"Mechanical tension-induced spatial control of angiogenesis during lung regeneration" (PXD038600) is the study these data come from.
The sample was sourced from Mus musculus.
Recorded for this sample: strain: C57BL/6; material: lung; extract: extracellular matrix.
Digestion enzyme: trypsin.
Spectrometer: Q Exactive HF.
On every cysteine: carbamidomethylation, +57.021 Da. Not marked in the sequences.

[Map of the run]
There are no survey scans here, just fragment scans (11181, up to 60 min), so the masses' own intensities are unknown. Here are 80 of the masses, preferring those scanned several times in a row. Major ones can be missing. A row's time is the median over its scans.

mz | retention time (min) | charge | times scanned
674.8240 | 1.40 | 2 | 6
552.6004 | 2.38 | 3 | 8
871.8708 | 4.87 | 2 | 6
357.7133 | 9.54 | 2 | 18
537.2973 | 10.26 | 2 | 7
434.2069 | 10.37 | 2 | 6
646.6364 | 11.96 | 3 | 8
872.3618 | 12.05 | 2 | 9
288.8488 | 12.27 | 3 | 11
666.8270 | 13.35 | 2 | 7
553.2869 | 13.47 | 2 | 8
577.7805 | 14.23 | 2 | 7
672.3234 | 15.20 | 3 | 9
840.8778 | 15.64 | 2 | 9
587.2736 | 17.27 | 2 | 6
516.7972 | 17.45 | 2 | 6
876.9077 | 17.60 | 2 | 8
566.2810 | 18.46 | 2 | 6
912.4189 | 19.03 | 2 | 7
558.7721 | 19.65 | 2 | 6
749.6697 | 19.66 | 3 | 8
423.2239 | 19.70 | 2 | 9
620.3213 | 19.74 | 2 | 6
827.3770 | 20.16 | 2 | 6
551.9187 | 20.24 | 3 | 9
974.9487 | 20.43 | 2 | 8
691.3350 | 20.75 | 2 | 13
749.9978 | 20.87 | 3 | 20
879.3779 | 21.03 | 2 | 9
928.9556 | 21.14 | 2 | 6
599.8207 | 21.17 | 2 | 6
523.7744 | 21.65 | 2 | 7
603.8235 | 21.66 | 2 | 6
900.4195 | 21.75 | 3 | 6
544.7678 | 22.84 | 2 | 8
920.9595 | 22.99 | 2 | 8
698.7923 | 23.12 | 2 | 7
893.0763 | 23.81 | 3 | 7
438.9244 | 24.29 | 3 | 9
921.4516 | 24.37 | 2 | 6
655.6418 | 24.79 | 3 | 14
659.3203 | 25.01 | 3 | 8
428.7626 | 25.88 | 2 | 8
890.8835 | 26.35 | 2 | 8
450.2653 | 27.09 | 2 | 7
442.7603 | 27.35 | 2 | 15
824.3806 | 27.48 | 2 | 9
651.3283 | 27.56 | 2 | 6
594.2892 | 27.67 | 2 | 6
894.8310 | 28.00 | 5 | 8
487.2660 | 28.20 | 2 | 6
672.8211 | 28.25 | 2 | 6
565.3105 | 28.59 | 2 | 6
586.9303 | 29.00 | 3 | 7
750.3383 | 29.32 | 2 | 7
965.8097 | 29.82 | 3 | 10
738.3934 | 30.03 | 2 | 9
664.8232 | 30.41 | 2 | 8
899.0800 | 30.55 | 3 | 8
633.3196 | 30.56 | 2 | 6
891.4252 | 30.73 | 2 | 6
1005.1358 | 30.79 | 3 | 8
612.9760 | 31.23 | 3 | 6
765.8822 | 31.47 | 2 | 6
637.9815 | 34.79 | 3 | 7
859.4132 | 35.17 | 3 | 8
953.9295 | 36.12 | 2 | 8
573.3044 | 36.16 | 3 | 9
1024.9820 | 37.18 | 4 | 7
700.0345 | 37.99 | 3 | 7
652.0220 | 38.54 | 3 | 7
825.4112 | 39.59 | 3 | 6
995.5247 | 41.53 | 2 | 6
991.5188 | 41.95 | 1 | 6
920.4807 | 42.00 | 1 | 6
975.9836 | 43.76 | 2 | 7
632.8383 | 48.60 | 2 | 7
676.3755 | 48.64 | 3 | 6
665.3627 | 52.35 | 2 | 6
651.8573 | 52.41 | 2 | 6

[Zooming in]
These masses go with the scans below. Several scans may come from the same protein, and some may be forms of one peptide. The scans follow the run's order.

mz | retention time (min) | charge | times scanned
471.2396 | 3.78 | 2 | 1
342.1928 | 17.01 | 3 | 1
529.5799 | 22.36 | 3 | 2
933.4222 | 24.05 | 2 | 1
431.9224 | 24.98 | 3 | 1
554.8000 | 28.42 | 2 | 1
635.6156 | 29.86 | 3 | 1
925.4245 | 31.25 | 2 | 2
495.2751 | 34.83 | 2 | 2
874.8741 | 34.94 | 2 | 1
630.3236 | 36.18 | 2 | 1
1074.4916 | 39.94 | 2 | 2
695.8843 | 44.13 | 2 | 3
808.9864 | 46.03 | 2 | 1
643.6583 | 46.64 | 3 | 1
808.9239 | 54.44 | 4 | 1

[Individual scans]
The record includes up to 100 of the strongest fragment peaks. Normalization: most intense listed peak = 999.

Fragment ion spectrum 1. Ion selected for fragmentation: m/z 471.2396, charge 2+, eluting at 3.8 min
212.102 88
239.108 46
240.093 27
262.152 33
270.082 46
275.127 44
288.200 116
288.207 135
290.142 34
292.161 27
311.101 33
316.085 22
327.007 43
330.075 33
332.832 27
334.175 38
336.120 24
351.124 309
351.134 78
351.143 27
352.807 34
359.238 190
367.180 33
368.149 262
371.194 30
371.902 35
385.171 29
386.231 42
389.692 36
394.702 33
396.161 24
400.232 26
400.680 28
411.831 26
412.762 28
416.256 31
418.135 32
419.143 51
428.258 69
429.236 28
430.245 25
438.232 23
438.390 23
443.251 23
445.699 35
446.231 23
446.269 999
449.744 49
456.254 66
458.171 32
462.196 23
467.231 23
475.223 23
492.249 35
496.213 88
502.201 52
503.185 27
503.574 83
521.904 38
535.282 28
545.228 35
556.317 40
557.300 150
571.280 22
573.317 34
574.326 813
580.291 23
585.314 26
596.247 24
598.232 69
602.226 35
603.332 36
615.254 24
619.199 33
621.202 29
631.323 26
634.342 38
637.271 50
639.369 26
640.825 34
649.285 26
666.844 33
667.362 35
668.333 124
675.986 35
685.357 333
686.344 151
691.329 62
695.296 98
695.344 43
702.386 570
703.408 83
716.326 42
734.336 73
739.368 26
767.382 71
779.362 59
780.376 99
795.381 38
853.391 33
Possible peptides:
1) [-17.0265]-QQQQSALR (very high, 99%)
Peak labels:
y2 288.200
y3 359.238
y4 446.269
y5 574.326
y6 702.386
b2 240.093
b3 368.149
b4 496.213
y4-H2O 428.258
y5-H2O 556.317
y5-NH3 557.300
y6-NH3 685.357
b3-NH3 351.124
a2 212.102

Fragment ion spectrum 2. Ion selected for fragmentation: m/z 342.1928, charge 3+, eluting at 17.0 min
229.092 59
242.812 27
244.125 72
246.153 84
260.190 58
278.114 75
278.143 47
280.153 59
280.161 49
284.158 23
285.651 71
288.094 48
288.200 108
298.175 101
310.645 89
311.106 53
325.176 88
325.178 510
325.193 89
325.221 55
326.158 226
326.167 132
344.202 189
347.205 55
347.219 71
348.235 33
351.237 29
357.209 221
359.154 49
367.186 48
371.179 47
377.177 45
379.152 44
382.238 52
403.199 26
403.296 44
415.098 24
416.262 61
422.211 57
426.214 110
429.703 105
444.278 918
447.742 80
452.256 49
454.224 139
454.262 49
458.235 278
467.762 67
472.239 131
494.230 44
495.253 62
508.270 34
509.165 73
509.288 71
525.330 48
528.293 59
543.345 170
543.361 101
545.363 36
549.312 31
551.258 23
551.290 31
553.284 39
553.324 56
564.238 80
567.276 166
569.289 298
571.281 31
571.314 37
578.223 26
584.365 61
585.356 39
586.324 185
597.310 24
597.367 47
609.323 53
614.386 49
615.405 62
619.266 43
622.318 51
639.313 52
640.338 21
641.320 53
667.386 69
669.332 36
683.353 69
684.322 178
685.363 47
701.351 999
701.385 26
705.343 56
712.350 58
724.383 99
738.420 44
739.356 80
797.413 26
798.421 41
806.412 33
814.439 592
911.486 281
Possible peptides:
1) LPLDKDPAR (high, 95%)
Peak labels:
y2 246.153
y4 458.235
y5 586.324
y6 701.351
y7 814.439
y8 911.486
y3-H2O 325.193
y6-NH3 684.322
y7-NH3 797.413
int(PLD) 326.167
int(LDK) 357.209
int(DKD) 359.154
int(PLDK) 454.262
int(LDKD) 472.239
int(PLDKD) 569.289

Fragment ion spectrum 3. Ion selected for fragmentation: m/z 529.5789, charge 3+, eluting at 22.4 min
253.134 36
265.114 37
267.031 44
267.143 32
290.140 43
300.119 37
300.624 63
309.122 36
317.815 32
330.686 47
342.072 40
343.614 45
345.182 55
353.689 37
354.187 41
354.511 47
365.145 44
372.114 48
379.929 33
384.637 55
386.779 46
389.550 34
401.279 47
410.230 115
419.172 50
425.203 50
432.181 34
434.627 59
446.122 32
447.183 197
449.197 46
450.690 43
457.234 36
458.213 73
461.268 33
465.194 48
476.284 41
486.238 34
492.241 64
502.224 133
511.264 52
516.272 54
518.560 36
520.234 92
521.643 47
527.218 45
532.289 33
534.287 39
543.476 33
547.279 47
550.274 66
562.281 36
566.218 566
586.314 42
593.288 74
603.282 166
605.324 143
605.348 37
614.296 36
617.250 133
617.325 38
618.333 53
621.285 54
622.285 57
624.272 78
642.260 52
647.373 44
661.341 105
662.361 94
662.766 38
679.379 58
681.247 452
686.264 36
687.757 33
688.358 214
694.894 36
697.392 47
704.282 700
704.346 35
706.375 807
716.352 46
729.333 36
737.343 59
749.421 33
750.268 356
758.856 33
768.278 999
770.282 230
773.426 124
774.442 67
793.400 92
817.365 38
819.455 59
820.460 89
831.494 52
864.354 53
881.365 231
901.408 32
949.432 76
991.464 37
Possible peptides:
1) LKYEATISDM[+15.9949]EDR (very high, 99%)
Peak labels:
y2 290.140
y4 566.218
y5 681.247
y6 768.278
y6++ 384.637
y7 881.365
y9++ 527.218
b4 534.287
b5 605.324
b6 706.375
b6++ 353.689
b7 819.455
b7++ 410.230
b9++ 511.264
y4-CH4SO 502.224
y5-CH4SO 617.250
y6-CH4SO 704.282
y6-H2O 750.268
y7-CH4SO 817.365
y7-H2O++ 432.181
b4-H2O 516.272
b6-H2O 688.358
b6-NH3++ 345.182
int(YEAT) 465.194
int(KYEA) 492.241

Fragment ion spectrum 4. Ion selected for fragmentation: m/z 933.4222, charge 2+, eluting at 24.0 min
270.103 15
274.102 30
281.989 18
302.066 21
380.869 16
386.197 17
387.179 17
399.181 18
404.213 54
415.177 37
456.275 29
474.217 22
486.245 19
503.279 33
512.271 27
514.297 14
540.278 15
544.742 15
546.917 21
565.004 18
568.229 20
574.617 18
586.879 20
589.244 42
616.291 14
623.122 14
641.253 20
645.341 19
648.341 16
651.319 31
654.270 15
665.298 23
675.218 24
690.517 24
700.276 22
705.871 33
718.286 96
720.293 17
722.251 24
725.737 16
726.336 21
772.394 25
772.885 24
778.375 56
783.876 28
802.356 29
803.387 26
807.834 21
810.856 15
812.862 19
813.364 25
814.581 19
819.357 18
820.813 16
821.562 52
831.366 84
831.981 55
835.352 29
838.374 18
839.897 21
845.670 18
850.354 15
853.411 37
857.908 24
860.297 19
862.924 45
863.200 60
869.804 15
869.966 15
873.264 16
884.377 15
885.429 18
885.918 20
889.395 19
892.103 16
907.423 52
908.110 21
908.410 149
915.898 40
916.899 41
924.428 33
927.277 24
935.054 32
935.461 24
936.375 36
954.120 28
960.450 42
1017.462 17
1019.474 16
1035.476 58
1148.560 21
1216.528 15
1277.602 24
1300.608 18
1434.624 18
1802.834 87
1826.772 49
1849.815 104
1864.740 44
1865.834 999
Possible peptides:
1) LDGESSELQEQM[+15.9949]VEQK (very high, 99%)
Peak labels:
y3 404.213
y4 503.279
y6 778.375
y7 907.423
y8 1035.476
y9 1148.560
y10 1277.602
y12++ 726.336
b4 415.177
b6 589.244
b7 718.286
b8 831.366
b11 1216.528
y3-H2O 386.197
y7-H2O 889.395
y8-H2O 1017.462
y12-NH3 1434.624
y14-NH3++ 810.856
b7-H2O 700.276
b8-H2O 813.364
p-H2O++ 924.428
p 1865.834

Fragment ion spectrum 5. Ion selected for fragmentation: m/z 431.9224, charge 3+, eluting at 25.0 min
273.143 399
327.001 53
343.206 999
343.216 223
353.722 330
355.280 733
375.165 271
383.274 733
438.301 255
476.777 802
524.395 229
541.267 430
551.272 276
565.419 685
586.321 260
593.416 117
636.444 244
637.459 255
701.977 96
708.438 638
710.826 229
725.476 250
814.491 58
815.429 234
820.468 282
Possible peptides:
1) LRLPLDKDPAR (high, 90%)
Peak labels:
y3 343.206
y5 586.321
b3 383.274
b5 593.416
b6 708.438
a3 355.280

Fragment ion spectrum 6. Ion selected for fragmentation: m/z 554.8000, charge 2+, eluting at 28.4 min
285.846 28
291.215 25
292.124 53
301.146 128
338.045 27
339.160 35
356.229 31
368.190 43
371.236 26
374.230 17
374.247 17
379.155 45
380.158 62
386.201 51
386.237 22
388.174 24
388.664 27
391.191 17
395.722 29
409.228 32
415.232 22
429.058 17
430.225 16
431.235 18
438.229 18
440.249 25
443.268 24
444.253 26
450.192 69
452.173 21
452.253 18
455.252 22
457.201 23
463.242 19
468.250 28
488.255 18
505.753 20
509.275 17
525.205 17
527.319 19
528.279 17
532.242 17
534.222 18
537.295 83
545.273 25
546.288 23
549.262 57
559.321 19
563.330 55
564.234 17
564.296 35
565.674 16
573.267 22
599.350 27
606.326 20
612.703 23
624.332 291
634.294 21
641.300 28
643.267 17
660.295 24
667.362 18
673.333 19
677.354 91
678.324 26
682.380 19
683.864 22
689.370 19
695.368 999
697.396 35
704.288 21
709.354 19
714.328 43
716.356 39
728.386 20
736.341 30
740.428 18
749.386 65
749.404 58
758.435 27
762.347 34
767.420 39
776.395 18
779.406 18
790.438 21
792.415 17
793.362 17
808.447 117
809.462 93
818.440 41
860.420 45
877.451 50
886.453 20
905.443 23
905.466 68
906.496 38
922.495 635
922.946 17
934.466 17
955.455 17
Possible peptides: unassigned

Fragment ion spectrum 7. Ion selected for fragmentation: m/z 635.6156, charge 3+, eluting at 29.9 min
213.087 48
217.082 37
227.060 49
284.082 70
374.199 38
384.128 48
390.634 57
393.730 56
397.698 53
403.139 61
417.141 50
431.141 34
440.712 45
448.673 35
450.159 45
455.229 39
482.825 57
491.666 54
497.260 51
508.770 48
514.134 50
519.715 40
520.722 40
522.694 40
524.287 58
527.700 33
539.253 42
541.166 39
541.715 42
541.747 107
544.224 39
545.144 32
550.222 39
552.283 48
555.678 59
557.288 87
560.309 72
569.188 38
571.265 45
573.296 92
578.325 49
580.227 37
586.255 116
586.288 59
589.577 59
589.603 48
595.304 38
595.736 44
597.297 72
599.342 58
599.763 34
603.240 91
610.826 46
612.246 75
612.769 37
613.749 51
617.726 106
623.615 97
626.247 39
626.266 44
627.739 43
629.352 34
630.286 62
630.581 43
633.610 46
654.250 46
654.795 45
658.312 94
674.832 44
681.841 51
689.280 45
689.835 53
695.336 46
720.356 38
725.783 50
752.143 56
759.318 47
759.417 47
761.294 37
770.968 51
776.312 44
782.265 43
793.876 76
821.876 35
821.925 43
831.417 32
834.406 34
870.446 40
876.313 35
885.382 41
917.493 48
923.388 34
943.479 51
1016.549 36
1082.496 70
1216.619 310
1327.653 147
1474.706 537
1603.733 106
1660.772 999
Possible peptides:
1) DEGEEEAEVELAESGRR (high, 90%)
Peak labels:
y8 917.493
y9 1016.549
y9++ 508.770
y10++ 573.296
y11 1216.619
y13 1474.706
y14 1603.733
y15 1660.772
b4 431.141
y12-H2O 1327.653
y14-NH3++ 793.876
y15-H2O++ 821.876
a2 217.082

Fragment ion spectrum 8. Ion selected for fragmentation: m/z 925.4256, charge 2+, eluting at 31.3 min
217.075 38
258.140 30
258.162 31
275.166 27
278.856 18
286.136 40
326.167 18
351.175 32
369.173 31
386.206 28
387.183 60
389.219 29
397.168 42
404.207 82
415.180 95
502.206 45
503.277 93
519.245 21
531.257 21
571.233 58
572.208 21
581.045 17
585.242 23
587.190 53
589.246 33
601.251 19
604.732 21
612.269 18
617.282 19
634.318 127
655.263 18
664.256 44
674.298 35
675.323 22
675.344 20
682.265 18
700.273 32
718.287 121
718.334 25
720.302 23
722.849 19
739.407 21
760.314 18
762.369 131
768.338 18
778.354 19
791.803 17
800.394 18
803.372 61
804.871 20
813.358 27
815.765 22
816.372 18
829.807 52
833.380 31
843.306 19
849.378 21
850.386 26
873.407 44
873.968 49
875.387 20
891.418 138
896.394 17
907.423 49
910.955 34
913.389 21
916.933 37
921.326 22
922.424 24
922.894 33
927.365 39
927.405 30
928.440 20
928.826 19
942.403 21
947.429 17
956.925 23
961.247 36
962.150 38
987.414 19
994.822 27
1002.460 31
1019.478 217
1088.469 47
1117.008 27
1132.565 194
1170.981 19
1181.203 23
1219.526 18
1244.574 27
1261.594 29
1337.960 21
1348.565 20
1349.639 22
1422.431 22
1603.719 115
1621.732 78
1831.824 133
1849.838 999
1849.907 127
Compared with scan 4, this peptide measures about 15.99 Da lighter. The peaks in common include that scan's b4, b6, b7, y3 and y4. Moved by the same mass: that scan's y6 to 762.369, y7 to 891.418, y8 to 1019.478, y9 to 1132.565, y10 to 1261.594.
Possible peptides:
1) LDGESSELQEQMVEQK (very high, 99%)
Peak labels:
y2 275.166
y3 404.207
y4 503.277
y5 634.318
y6 762.369
y7 891.418
y8 1019.478
y9 1132.565
y10 1261.594
y12++ 718.334
y14 1621.732
b3 286.136
b4 415.180
b5 502.206
b6 589.246
b7 718.287
b10 1088.469
y3-H2O 386.206
y3-NH3 387.183
y5-NH3 617.282
y7-H2O 873.407
y8-NH3 1002.460
y10-NH3 1244.574
y14-H2O 1603.719
b4-H2O 397.168
b6-H2O 571.233
b7-H2O 700.273
b8-H2O 813.358
b9-NH3 942.403
a3 258.140
p 1849.838

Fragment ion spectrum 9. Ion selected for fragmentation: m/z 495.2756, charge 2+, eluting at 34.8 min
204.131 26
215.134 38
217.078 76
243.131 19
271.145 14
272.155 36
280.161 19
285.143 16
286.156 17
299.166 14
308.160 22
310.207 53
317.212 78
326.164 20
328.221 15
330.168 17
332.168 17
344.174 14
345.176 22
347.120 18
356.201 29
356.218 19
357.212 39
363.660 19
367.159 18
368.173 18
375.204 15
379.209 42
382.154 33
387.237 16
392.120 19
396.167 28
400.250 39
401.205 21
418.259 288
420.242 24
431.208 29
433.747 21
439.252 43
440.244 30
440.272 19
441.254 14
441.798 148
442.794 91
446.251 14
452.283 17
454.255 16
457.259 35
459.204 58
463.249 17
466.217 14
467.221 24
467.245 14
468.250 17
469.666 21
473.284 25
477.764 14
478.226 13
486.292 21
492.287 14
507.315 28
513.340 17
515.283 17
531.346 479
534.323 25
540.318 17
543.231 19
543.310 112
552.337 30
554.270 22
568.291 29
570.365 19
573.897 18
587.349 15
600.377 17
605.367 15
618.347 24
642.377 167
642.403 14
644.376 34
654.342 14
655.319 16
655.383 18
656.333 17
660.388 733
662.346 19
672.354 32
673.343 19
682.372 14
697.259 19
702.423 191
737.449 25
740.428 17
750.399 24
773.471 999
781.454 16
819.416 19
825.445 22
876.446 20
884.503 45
Possible peptides:
1) SELELTLGK (very high, 99%)
Peak labels:
y2 204.131
y3 317.212
y4 418.259
y5 531.346
y6 660.388
y7 773.471
y7++ 387.237
b2 217.078
b3 330.168
b4 459.204
b6 673.343
y4-H2O 400.250
y5-H2O 513.340
y6-H2O 642.377
y8-H2O 884.503
b5-H2O 554.270
b6-H2O 655.319
b8-H2O 825.445
a4 431.208
int(EL) 243.131
int(LTL) 328.221
int(LEL) 356.218
int(LELT) 457.259

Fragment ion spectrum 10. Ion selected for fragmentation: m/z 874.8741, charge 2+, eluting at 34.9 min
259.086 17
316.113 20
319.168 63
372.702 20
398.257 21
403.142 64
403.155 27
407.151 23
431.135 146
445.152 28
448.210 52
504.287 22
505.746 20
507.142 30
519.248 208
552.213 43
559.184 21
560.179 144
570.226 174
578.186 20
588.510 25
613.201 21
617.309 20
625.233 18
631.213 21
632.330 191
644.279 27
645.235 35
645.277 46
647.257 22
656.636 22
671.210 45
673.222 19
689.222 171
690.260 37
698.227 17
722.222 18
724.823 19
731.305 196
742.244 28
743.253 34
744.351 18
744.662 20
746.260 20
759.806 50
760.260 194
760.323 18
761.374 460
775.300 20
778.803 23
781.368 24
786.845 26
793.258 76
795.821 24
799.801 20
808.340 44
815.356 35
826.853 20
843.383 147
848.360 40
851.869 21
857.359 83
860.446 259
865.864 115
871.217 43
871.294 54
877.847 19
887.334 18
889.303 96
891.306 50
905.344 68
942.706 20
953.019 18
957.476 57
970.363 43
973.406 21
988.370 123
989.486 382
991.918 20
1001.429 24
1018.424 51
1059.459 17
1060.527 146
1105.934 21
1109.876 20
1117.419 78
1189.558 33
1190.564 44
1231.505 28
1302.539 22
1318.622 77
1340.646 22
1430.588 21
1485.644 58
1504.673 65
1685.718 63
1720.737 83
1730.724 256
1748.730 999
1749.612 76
Compared with scan 7, the neutral mass is about 156.09 Da lighter. The peaks in common include that scan's b4. Moved by the same mass: scan 7's y9 to 860.446 (y8 here), y11 to 1060.527 (y10 here), y13 to 1318.622 (y12 here), y15 to 1504.673 (y14 here).
Possible peptides:
1) DEGEEEAEVELAESGR (very high, 99%)
Peak labels:
y3 319.168
y4 448.210
y5 519.248
y6 632.330
y7 761.374
y8 860.446
y9 989.486
y10 1060.527
y11 1189.558
y12 1318.622
y14 1504.673
b4 431.135
b5 560.179
b6 689.222
b7 760.260
b8 889.303
b9 988.370
b10 1117.419
b13 1430.588
y7-NH3 744.351
b6-H2O 671.210
b7-H2O 742.244
b8-H2O 871.294
b9-H2O 970.363
a4 403.142
p-H2O++ 865.864
p 1748.730
int(EGE) 316.113
int(EGEE) 445.152
y11 isotope 1190.564

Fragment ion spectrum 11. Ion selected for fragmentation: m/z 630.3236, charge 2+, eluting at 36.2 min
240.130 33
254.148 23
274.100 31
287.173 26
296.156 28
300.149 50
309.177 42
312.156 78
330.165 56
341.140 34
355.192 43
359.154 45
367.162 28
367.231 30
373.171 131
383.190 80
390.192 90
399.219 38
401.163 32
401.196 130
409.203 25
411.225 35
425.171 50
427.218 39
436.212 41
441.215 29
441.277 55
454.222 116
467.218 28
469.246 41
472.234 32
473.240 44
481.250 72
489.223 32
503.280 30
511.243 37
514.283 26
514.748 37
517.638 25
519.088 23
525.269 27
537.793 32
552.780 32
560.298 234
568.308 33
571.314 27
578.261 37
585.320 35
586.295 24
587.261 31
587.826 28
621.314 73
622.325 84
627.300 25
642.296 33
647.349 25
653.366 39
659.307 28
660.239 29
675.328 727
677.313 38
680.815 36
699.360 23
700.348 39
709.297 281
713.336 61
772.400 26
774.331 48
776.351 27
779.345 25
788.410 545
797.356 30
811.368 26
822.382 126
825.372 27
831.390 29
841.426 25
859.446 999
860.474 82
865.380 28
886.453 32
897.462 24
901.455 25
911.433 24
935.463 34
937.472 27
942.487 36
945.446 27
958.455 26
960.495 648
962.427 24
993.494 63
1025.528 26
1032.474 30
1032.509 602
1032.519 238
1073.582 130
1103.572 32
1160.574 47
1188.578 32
Possible peptides:
1) VGAPLICCEIK (high, 90%)
Peak labels:
y5 709.297
y6 822.382
y7 935.463
y8 1032.519
y10 1160.574
p-H2O++ 621.314

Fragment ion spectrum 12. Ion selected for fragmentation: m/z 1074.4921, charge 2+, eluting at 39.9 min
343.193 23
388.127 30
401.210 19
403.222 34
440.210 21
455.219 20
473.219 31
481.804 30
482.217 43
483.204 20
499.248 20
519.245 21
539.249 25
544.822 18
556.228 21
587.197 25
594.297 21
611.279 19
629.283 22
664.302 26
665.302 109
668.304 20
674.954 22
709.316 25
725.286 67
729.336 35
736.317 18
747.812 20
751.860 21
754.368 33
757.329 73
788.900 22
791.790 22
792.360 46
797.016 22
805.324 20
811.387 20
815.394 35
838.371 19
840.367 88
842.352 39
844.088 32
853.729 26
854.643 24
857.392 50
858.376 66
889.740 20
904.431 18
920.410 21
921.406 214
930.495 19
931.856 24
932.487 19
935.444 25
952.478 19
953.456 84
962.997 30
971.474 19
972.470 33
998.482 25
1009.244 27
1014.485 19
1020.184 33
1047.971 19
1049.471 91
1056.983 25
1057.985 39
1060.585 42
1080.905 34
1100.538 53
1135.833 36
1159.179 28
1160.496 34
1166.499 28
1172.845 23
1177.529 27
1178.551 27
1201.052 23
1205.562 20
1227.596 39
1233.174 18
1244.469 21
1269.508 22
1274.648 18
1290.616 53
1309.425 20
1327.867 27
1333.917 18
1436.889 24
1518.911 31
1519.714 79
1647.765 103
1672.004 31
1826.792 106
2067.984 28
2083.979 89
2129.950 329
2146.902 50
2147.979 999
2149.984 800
Possible peptides:
1) EEELQQTLQQEQNM[+15.9949]LDR (very high, 99%)
Peak labels:
y3 403.222
y5 664.302
y6 792.360
y7 921.406
y8 1049.471
y9 1177.529
y10 1290.616
y12 1519.714
y13 1647.765
b3 388.127
b5 629.283
b6 757.329
b7 858.376
b8 971.474
b10 1227.596
y9-NH3 1160.496
y12-NH3++ 751.860
y13-H2O++ 815.394
b4-H2O 483.204
b5-H2O 611.279
b7-H2O 840.367
b8-H2O 953.456
a6 729.336
p 2147.979
int(ELQQ) 499.248

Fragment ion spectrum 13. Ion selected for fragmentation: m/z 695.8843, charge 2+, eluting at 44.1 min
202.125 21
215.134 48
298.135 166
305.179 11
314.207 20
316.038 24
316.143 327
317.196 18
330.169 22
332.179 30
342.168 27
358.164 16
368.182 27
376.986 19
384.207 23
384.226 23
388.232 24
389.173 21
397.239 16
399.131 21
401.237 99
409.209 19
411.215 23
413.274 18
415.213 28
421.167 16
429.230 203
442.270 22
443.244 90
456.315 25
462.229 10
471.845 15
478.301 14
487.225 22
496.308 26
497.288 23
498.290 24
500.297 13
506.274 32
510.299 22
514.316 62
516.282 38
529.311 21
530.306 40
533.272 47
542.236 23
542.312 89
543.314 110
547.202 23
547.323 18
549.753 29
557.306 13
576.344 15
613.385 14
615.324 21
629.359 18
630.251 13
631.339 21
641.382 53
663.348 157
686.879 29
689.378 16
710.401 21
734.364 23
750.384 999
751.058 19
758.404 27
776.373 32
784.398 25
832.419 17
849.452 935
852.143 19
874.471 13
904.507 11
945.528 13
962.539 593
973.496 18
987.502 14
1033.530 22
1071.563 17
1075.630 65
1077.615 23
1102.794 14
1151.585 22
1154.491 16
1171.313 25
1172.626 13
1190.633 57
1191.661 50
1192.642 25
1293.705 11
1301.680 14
Possible peptides:
1) VTDIIVSFQAAAR (very high, 99%)
Peak labels:
y3 317.196
y4 388.232
y5 516.282
y6 663.348
y6++ 332.179
y7 750.384
y8 849.452
y9 962.539
y10 1075.630
y11 1190.633
b3 316.143
b4 429.230
b5 542.312
b6 641.382
y8-NH3 832.419
y9-NH3 945.528
y10-H2O++ 529.311
y11-H2O 1172.626
b3-H2O 298.135
b4-H2O 411.215
b7-H2O 710.401
a4 401.237
a5 514.316
a6 613.385
p-H2O++ 686.879
int(IIVS) 413.274
int(TDII) 443.244
int(VSFQ) 462.229

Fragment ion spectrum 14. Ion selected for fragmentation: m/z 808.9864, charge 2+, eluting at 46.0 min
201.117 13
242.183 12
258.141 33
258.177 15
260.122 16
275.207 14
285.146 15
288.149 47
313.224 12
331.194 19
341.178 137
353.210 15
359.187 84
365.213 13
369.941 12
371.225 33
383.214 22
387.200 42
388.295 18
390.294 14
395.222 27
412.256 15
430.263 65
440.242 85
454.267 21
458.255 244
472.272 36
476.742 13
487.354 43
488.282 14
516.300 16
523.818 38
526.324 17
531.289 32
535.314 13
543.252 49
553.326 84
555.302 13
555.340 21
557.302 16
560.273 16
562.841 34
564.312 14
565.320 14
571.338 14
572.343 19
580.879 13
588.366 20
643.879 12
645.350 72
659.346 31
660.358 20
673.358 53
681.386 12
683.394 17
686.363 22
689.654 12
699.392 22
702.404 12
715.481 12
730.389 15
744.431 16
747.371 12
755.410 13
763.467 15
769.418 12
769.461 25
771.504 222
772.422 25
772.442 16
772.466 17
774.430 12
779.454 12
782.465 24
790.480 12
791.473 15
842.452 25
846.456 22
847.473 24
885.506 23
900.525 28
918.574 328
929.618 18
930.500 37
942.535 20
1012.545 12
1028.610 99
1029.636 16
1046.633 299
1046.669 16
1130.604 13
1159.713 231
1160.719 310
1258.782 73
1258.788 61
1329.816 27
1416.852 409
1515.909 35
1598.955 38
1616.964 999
Possible peptides:
1) TVSAVLQFGNIVLKK (very high, 99%)
Peak labels:
y2 275.207
y3 388.295
y4 487.354
y7 771.504
y8 918.574
y9 1046.633
y9++ 523.818
y10 1159.713
y11 1258.788
y12 1329.816
y13 1416.852
y14 1515.909
b3 288.149
b4 359.187
b5 458.255
b6 571.338
b7 699.392
b8 846.456
b11 1130.604
y2-NH3 258.177
b4-H2O 341.178
b5-H2O 440.242
b6-H2O 553.326
b7-H2O 681.386
a4 331.194
a5 430.263
p 1616.964
int(LK) 242.183
int(VSA) 258.141
int(SAVL) 371.225
int(AVLQ) 412.256
int(VLQF) 488.282
y10 isotope 1160.719

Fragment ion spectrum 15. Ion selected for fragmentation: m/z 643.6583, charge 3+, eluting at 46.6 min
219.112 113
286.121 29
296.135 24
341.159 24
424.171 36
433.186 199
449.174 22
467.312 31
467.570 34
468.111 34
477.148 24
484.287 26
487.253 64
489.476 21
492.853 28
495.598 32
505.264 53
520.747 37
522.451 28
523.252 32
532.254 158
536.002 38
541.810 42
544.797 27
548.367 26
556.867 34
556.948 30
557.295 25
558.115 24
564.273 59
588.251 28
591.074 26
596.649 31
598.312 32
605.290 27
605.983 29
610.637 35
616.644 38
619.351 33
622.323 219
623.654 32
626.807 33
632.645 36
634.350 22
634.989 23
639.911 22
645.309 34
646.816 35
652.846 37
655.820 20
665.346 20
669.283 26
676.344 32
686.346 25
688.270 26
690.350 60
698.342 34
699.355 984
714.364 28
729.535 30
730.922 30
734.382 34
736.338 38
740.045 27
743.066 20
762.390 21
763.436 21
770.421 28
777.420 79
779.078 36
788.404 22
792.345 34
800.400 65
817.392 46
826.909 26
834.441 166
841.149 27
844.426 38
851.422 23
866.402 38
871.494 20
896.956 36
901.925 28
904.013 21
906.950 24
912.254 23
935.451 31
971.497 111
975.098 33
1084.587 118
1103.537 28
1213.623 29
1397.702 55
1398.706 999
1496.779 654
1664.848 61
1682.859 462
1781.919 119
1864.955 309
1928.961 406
Possible peptides:
1) M[+15.9949]VWVPSELHGFEAAALR (very high, 98%)
Peak labels:
y7 777.420
y8 834.441
y9 971.497
y10 1084.587
y11 1213.623
y13 1397.702
y13++ 699.355
y14 1496.779
y15 1682.859
y16 1781.919
b3 433.186
b4 532.254
y5-NH3 484.287
y11-H2O++ 598.312
y13-H2O++ 690.350
y15-H2O 1664.848
a2 219.112
p-CH4SO+++ 622.323
p 1928.961
int(PSELH) 564.273

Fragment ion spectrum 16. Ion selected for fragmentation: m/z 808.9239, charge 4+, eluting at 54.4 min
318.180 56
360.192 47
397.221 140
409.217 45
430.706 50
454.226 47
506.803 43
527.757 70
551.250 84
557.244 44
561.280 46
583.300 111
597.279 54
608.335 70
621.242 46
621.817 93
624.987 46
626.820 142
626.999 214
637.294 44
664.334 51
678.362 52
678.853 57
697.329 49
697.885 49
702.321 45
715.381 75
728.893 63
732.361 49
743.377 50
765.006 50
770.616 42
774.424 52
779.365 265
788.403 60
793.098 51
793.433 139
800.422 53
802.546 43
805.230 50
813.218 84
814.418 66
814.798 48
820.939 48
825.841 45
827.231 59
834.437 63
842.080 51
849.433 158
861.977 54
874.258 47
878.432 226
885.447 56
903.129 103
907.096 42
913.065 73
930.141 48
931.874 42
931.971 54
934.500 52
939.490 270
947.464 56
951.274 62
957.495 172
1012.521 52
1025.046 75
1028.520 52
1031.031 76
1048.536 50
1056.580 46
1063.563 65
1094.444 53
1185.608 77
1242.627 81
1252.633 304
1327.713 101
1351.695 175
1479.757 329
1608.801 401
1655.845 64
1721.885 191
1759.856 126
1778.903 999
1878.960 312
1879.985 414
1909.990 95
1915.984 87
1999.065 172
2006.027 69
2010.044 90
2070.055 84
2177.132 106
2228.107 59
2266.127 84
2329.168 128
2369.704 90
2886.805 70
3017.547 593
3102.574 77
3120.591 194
Possible peptides:
1) LTAEIWKDVEGIVGLEQVSSLGDGPPGGRPR (high, 90%)
Peak labels:
y8 793.433
y8++ 397.221
y11+++ 360.192
y12++ 583.300
y13 1252.633
y13++ 626.820
y14 1351.695
y15 1479.757
y16 1608.801
y17 1721.885
y18 1778.903
y19++ 939.490
y22 2177.132
b8 957.495
b9 1056.580
b10 1185.608
b11 1242.627
b11++ 621.817
b12++ 678.362
y10-H2O 947.464
y30-NH3 3102.574

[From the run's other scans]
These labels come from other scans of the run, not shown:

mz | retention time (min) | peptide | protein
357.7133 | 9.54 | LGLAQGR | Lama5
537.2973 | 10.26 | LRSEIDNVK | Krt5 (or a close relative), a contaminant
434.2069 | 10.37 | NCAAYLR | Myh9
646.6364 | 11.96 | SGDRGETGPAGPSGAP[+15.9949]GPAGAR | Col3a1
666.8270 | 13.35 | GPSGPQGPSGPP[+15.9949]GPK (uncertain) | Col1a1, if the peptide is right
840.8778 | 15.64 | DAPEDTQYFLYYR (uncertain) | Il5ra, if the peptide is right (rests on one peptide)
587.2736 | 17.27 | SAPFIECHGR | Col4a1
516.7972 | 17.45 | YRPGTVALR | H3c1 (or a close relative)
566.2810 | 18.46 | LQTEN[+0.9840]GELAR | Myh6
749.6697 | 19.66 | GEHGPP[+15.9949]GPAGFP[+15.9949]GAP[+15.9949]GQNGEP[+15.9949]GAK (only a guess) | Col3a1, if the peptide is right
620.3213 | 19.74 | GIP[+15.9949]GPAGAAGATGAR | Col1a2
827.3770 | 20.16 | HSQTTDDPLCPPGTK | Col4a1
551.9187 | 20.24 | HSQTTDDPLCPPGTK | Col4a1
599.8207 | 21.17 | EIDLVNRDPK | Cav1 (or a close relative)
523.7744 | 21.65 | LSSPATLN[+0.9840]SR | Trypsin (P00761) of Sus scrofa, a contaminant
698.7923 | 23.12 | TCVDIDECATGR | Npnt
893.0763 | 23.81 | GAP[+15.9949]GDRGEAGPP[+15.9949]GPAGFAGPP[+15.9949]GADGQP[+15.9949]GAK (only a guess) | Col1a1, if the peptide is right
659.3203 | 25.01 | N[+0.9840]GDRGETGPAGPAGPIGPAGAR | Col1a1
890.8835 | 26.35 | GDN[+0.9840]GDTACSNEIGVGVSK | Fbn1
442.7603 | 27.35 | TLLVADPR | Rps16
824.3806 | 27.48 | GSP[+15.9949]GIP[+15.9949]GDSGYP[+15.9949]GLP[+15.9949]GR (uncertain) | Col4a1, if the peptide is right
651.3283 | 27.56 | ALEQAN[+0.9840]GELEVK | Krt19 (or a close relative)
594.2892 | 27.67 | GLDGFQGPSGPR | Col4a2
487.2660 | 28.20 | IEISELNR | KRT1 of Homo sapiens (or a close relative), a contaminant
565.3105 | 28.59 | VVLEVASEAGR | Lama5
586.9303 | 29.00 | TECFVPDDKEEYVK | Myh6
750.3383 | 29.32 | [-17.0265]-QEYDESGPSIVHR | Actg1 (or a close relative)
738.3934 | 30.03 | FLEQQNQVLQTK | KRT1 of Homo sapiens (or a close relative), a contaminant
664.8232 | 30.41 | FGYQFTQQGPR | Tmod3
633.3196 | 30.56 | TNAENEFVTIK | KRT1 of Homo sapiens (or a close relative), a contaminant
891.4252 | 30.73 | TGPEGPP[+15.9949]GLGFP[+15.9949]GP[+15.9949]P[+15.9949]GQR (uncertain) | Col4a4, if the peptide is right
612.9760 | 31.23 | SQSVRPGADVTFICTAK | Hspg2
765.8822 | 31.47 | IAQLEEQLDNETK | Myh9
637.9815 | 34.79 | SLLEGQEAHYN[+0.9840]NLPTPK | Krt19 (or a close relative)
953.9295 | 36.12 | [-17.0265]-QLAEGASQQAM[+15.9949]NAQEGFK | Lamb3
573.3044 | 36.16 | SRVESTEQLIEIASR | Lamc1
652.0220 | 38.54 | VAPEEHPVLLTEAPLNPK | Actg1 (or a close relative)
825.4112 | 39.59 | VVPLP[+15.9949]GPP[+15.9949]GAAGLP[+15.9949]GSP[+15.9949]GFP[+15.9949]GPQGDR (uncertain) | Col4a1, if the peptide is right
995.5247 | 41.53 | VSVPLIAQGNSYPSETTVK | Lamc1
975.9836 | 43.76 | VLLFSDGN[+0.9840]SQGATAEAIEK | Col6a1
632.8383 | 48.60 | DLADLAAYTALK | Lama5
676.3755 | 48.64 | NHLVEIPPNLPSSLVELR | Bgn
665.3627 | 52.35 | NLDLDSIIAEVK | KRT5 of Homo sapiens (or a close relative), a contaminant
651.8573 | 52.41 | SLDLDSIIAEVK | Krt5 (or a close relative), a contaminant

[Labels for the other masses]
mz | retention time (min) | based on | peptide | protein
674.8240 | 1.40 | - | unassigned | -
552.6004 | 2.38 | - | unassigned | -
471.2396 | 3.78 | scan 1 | [-17.0265]-QQQQSALR | Myh14
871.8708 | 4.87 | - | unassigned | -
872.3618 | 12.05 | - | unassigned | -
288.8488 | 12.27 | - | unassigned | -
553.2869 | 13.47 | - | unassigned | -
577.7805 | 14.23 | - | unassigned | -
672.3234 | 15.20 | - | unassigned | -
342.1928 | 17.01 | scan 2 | LPLDKDPAR | Plec
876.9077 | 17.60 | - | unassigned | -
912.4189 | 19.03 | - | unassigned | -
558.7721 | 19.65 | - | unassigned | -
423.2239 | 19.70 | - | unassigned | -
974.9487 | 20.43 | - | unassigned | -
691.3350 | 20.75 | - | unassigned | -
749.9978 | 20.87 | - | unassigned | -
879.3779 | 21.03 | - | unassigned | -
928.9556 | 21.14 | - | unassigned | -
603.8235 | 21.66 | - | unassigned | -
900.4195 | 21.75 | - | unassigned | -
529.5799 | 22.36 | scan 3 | LKYEATISDM[+15.9949]EDR | Myh14
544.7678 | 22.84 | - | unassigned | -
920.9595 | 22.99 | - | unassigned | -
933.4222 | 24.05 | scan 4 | LDGESSELQEQM[+15.9949]VEQK | Myh14
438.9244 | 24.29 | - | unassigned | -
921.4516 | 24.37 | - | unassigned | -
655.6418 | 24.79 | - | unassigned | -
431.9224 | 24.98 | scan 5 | LRLPLDKDPAR | Plec
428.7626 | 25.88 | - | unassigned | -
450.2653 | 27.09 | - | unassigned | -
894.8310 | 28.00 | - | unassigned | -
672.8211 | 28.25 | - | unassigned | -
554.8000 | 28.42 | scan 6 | unassigned | -
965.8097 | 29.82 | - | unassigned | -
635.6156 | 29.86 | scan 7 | DEGEEEAEVELAESGRR | Myh14
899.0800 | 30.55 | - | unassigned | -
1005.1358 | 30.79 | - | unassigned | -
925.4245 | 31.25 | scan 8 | LDGESSELQEQMVEQK | Myh14
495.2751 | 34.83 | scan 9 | SELELTLGK | Plec
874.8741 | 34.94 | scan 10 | DEGEEEAEVELAESGR | Myh14
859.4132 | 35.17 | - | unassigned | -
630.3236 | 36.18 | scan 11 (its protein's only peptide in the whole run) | VGAPLICCEIK | Acsl4 (rests on one peptide)
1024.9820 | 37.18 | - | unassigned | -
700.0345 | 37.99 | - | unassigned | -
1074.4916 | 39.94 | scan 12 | EEELQQTLQQEQNM[+15.9949]LDR | Plec
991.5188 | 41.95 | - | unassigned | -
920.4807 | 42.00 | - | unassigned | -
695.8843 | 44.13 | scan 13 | VTDIIVSFQAAAR | Myh14
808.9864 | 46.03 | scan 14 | TVSAVLQFGNIVLKK | Myh14
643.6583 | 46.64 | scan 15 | M[+15.9949]VWVPSELHGFEAAALR | Myh14
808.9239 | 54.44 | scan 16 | LTAEIWKDVEGIVGLEQVSSLGDGPPGGRPR | Myh14

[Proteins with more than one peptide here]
- Scans 1, 3, 4, 7, 8, 10, 13, 14, 15 and 16: 9 peptides of Myosin-14 (Myh14, Q6URW6). These scans cover residues 51-84, 372-386, 637-667, 807-819, 831-838, 1051-1063 and 1081-1096 of its 2000 residues.
- Scans 2, 5, 9 and 12: 4 peptides of Plectin (Plec, Q9QXS1). These scans cover residues 1152-1162, 1210-1218 and 2207-2223 of its 4691 residues.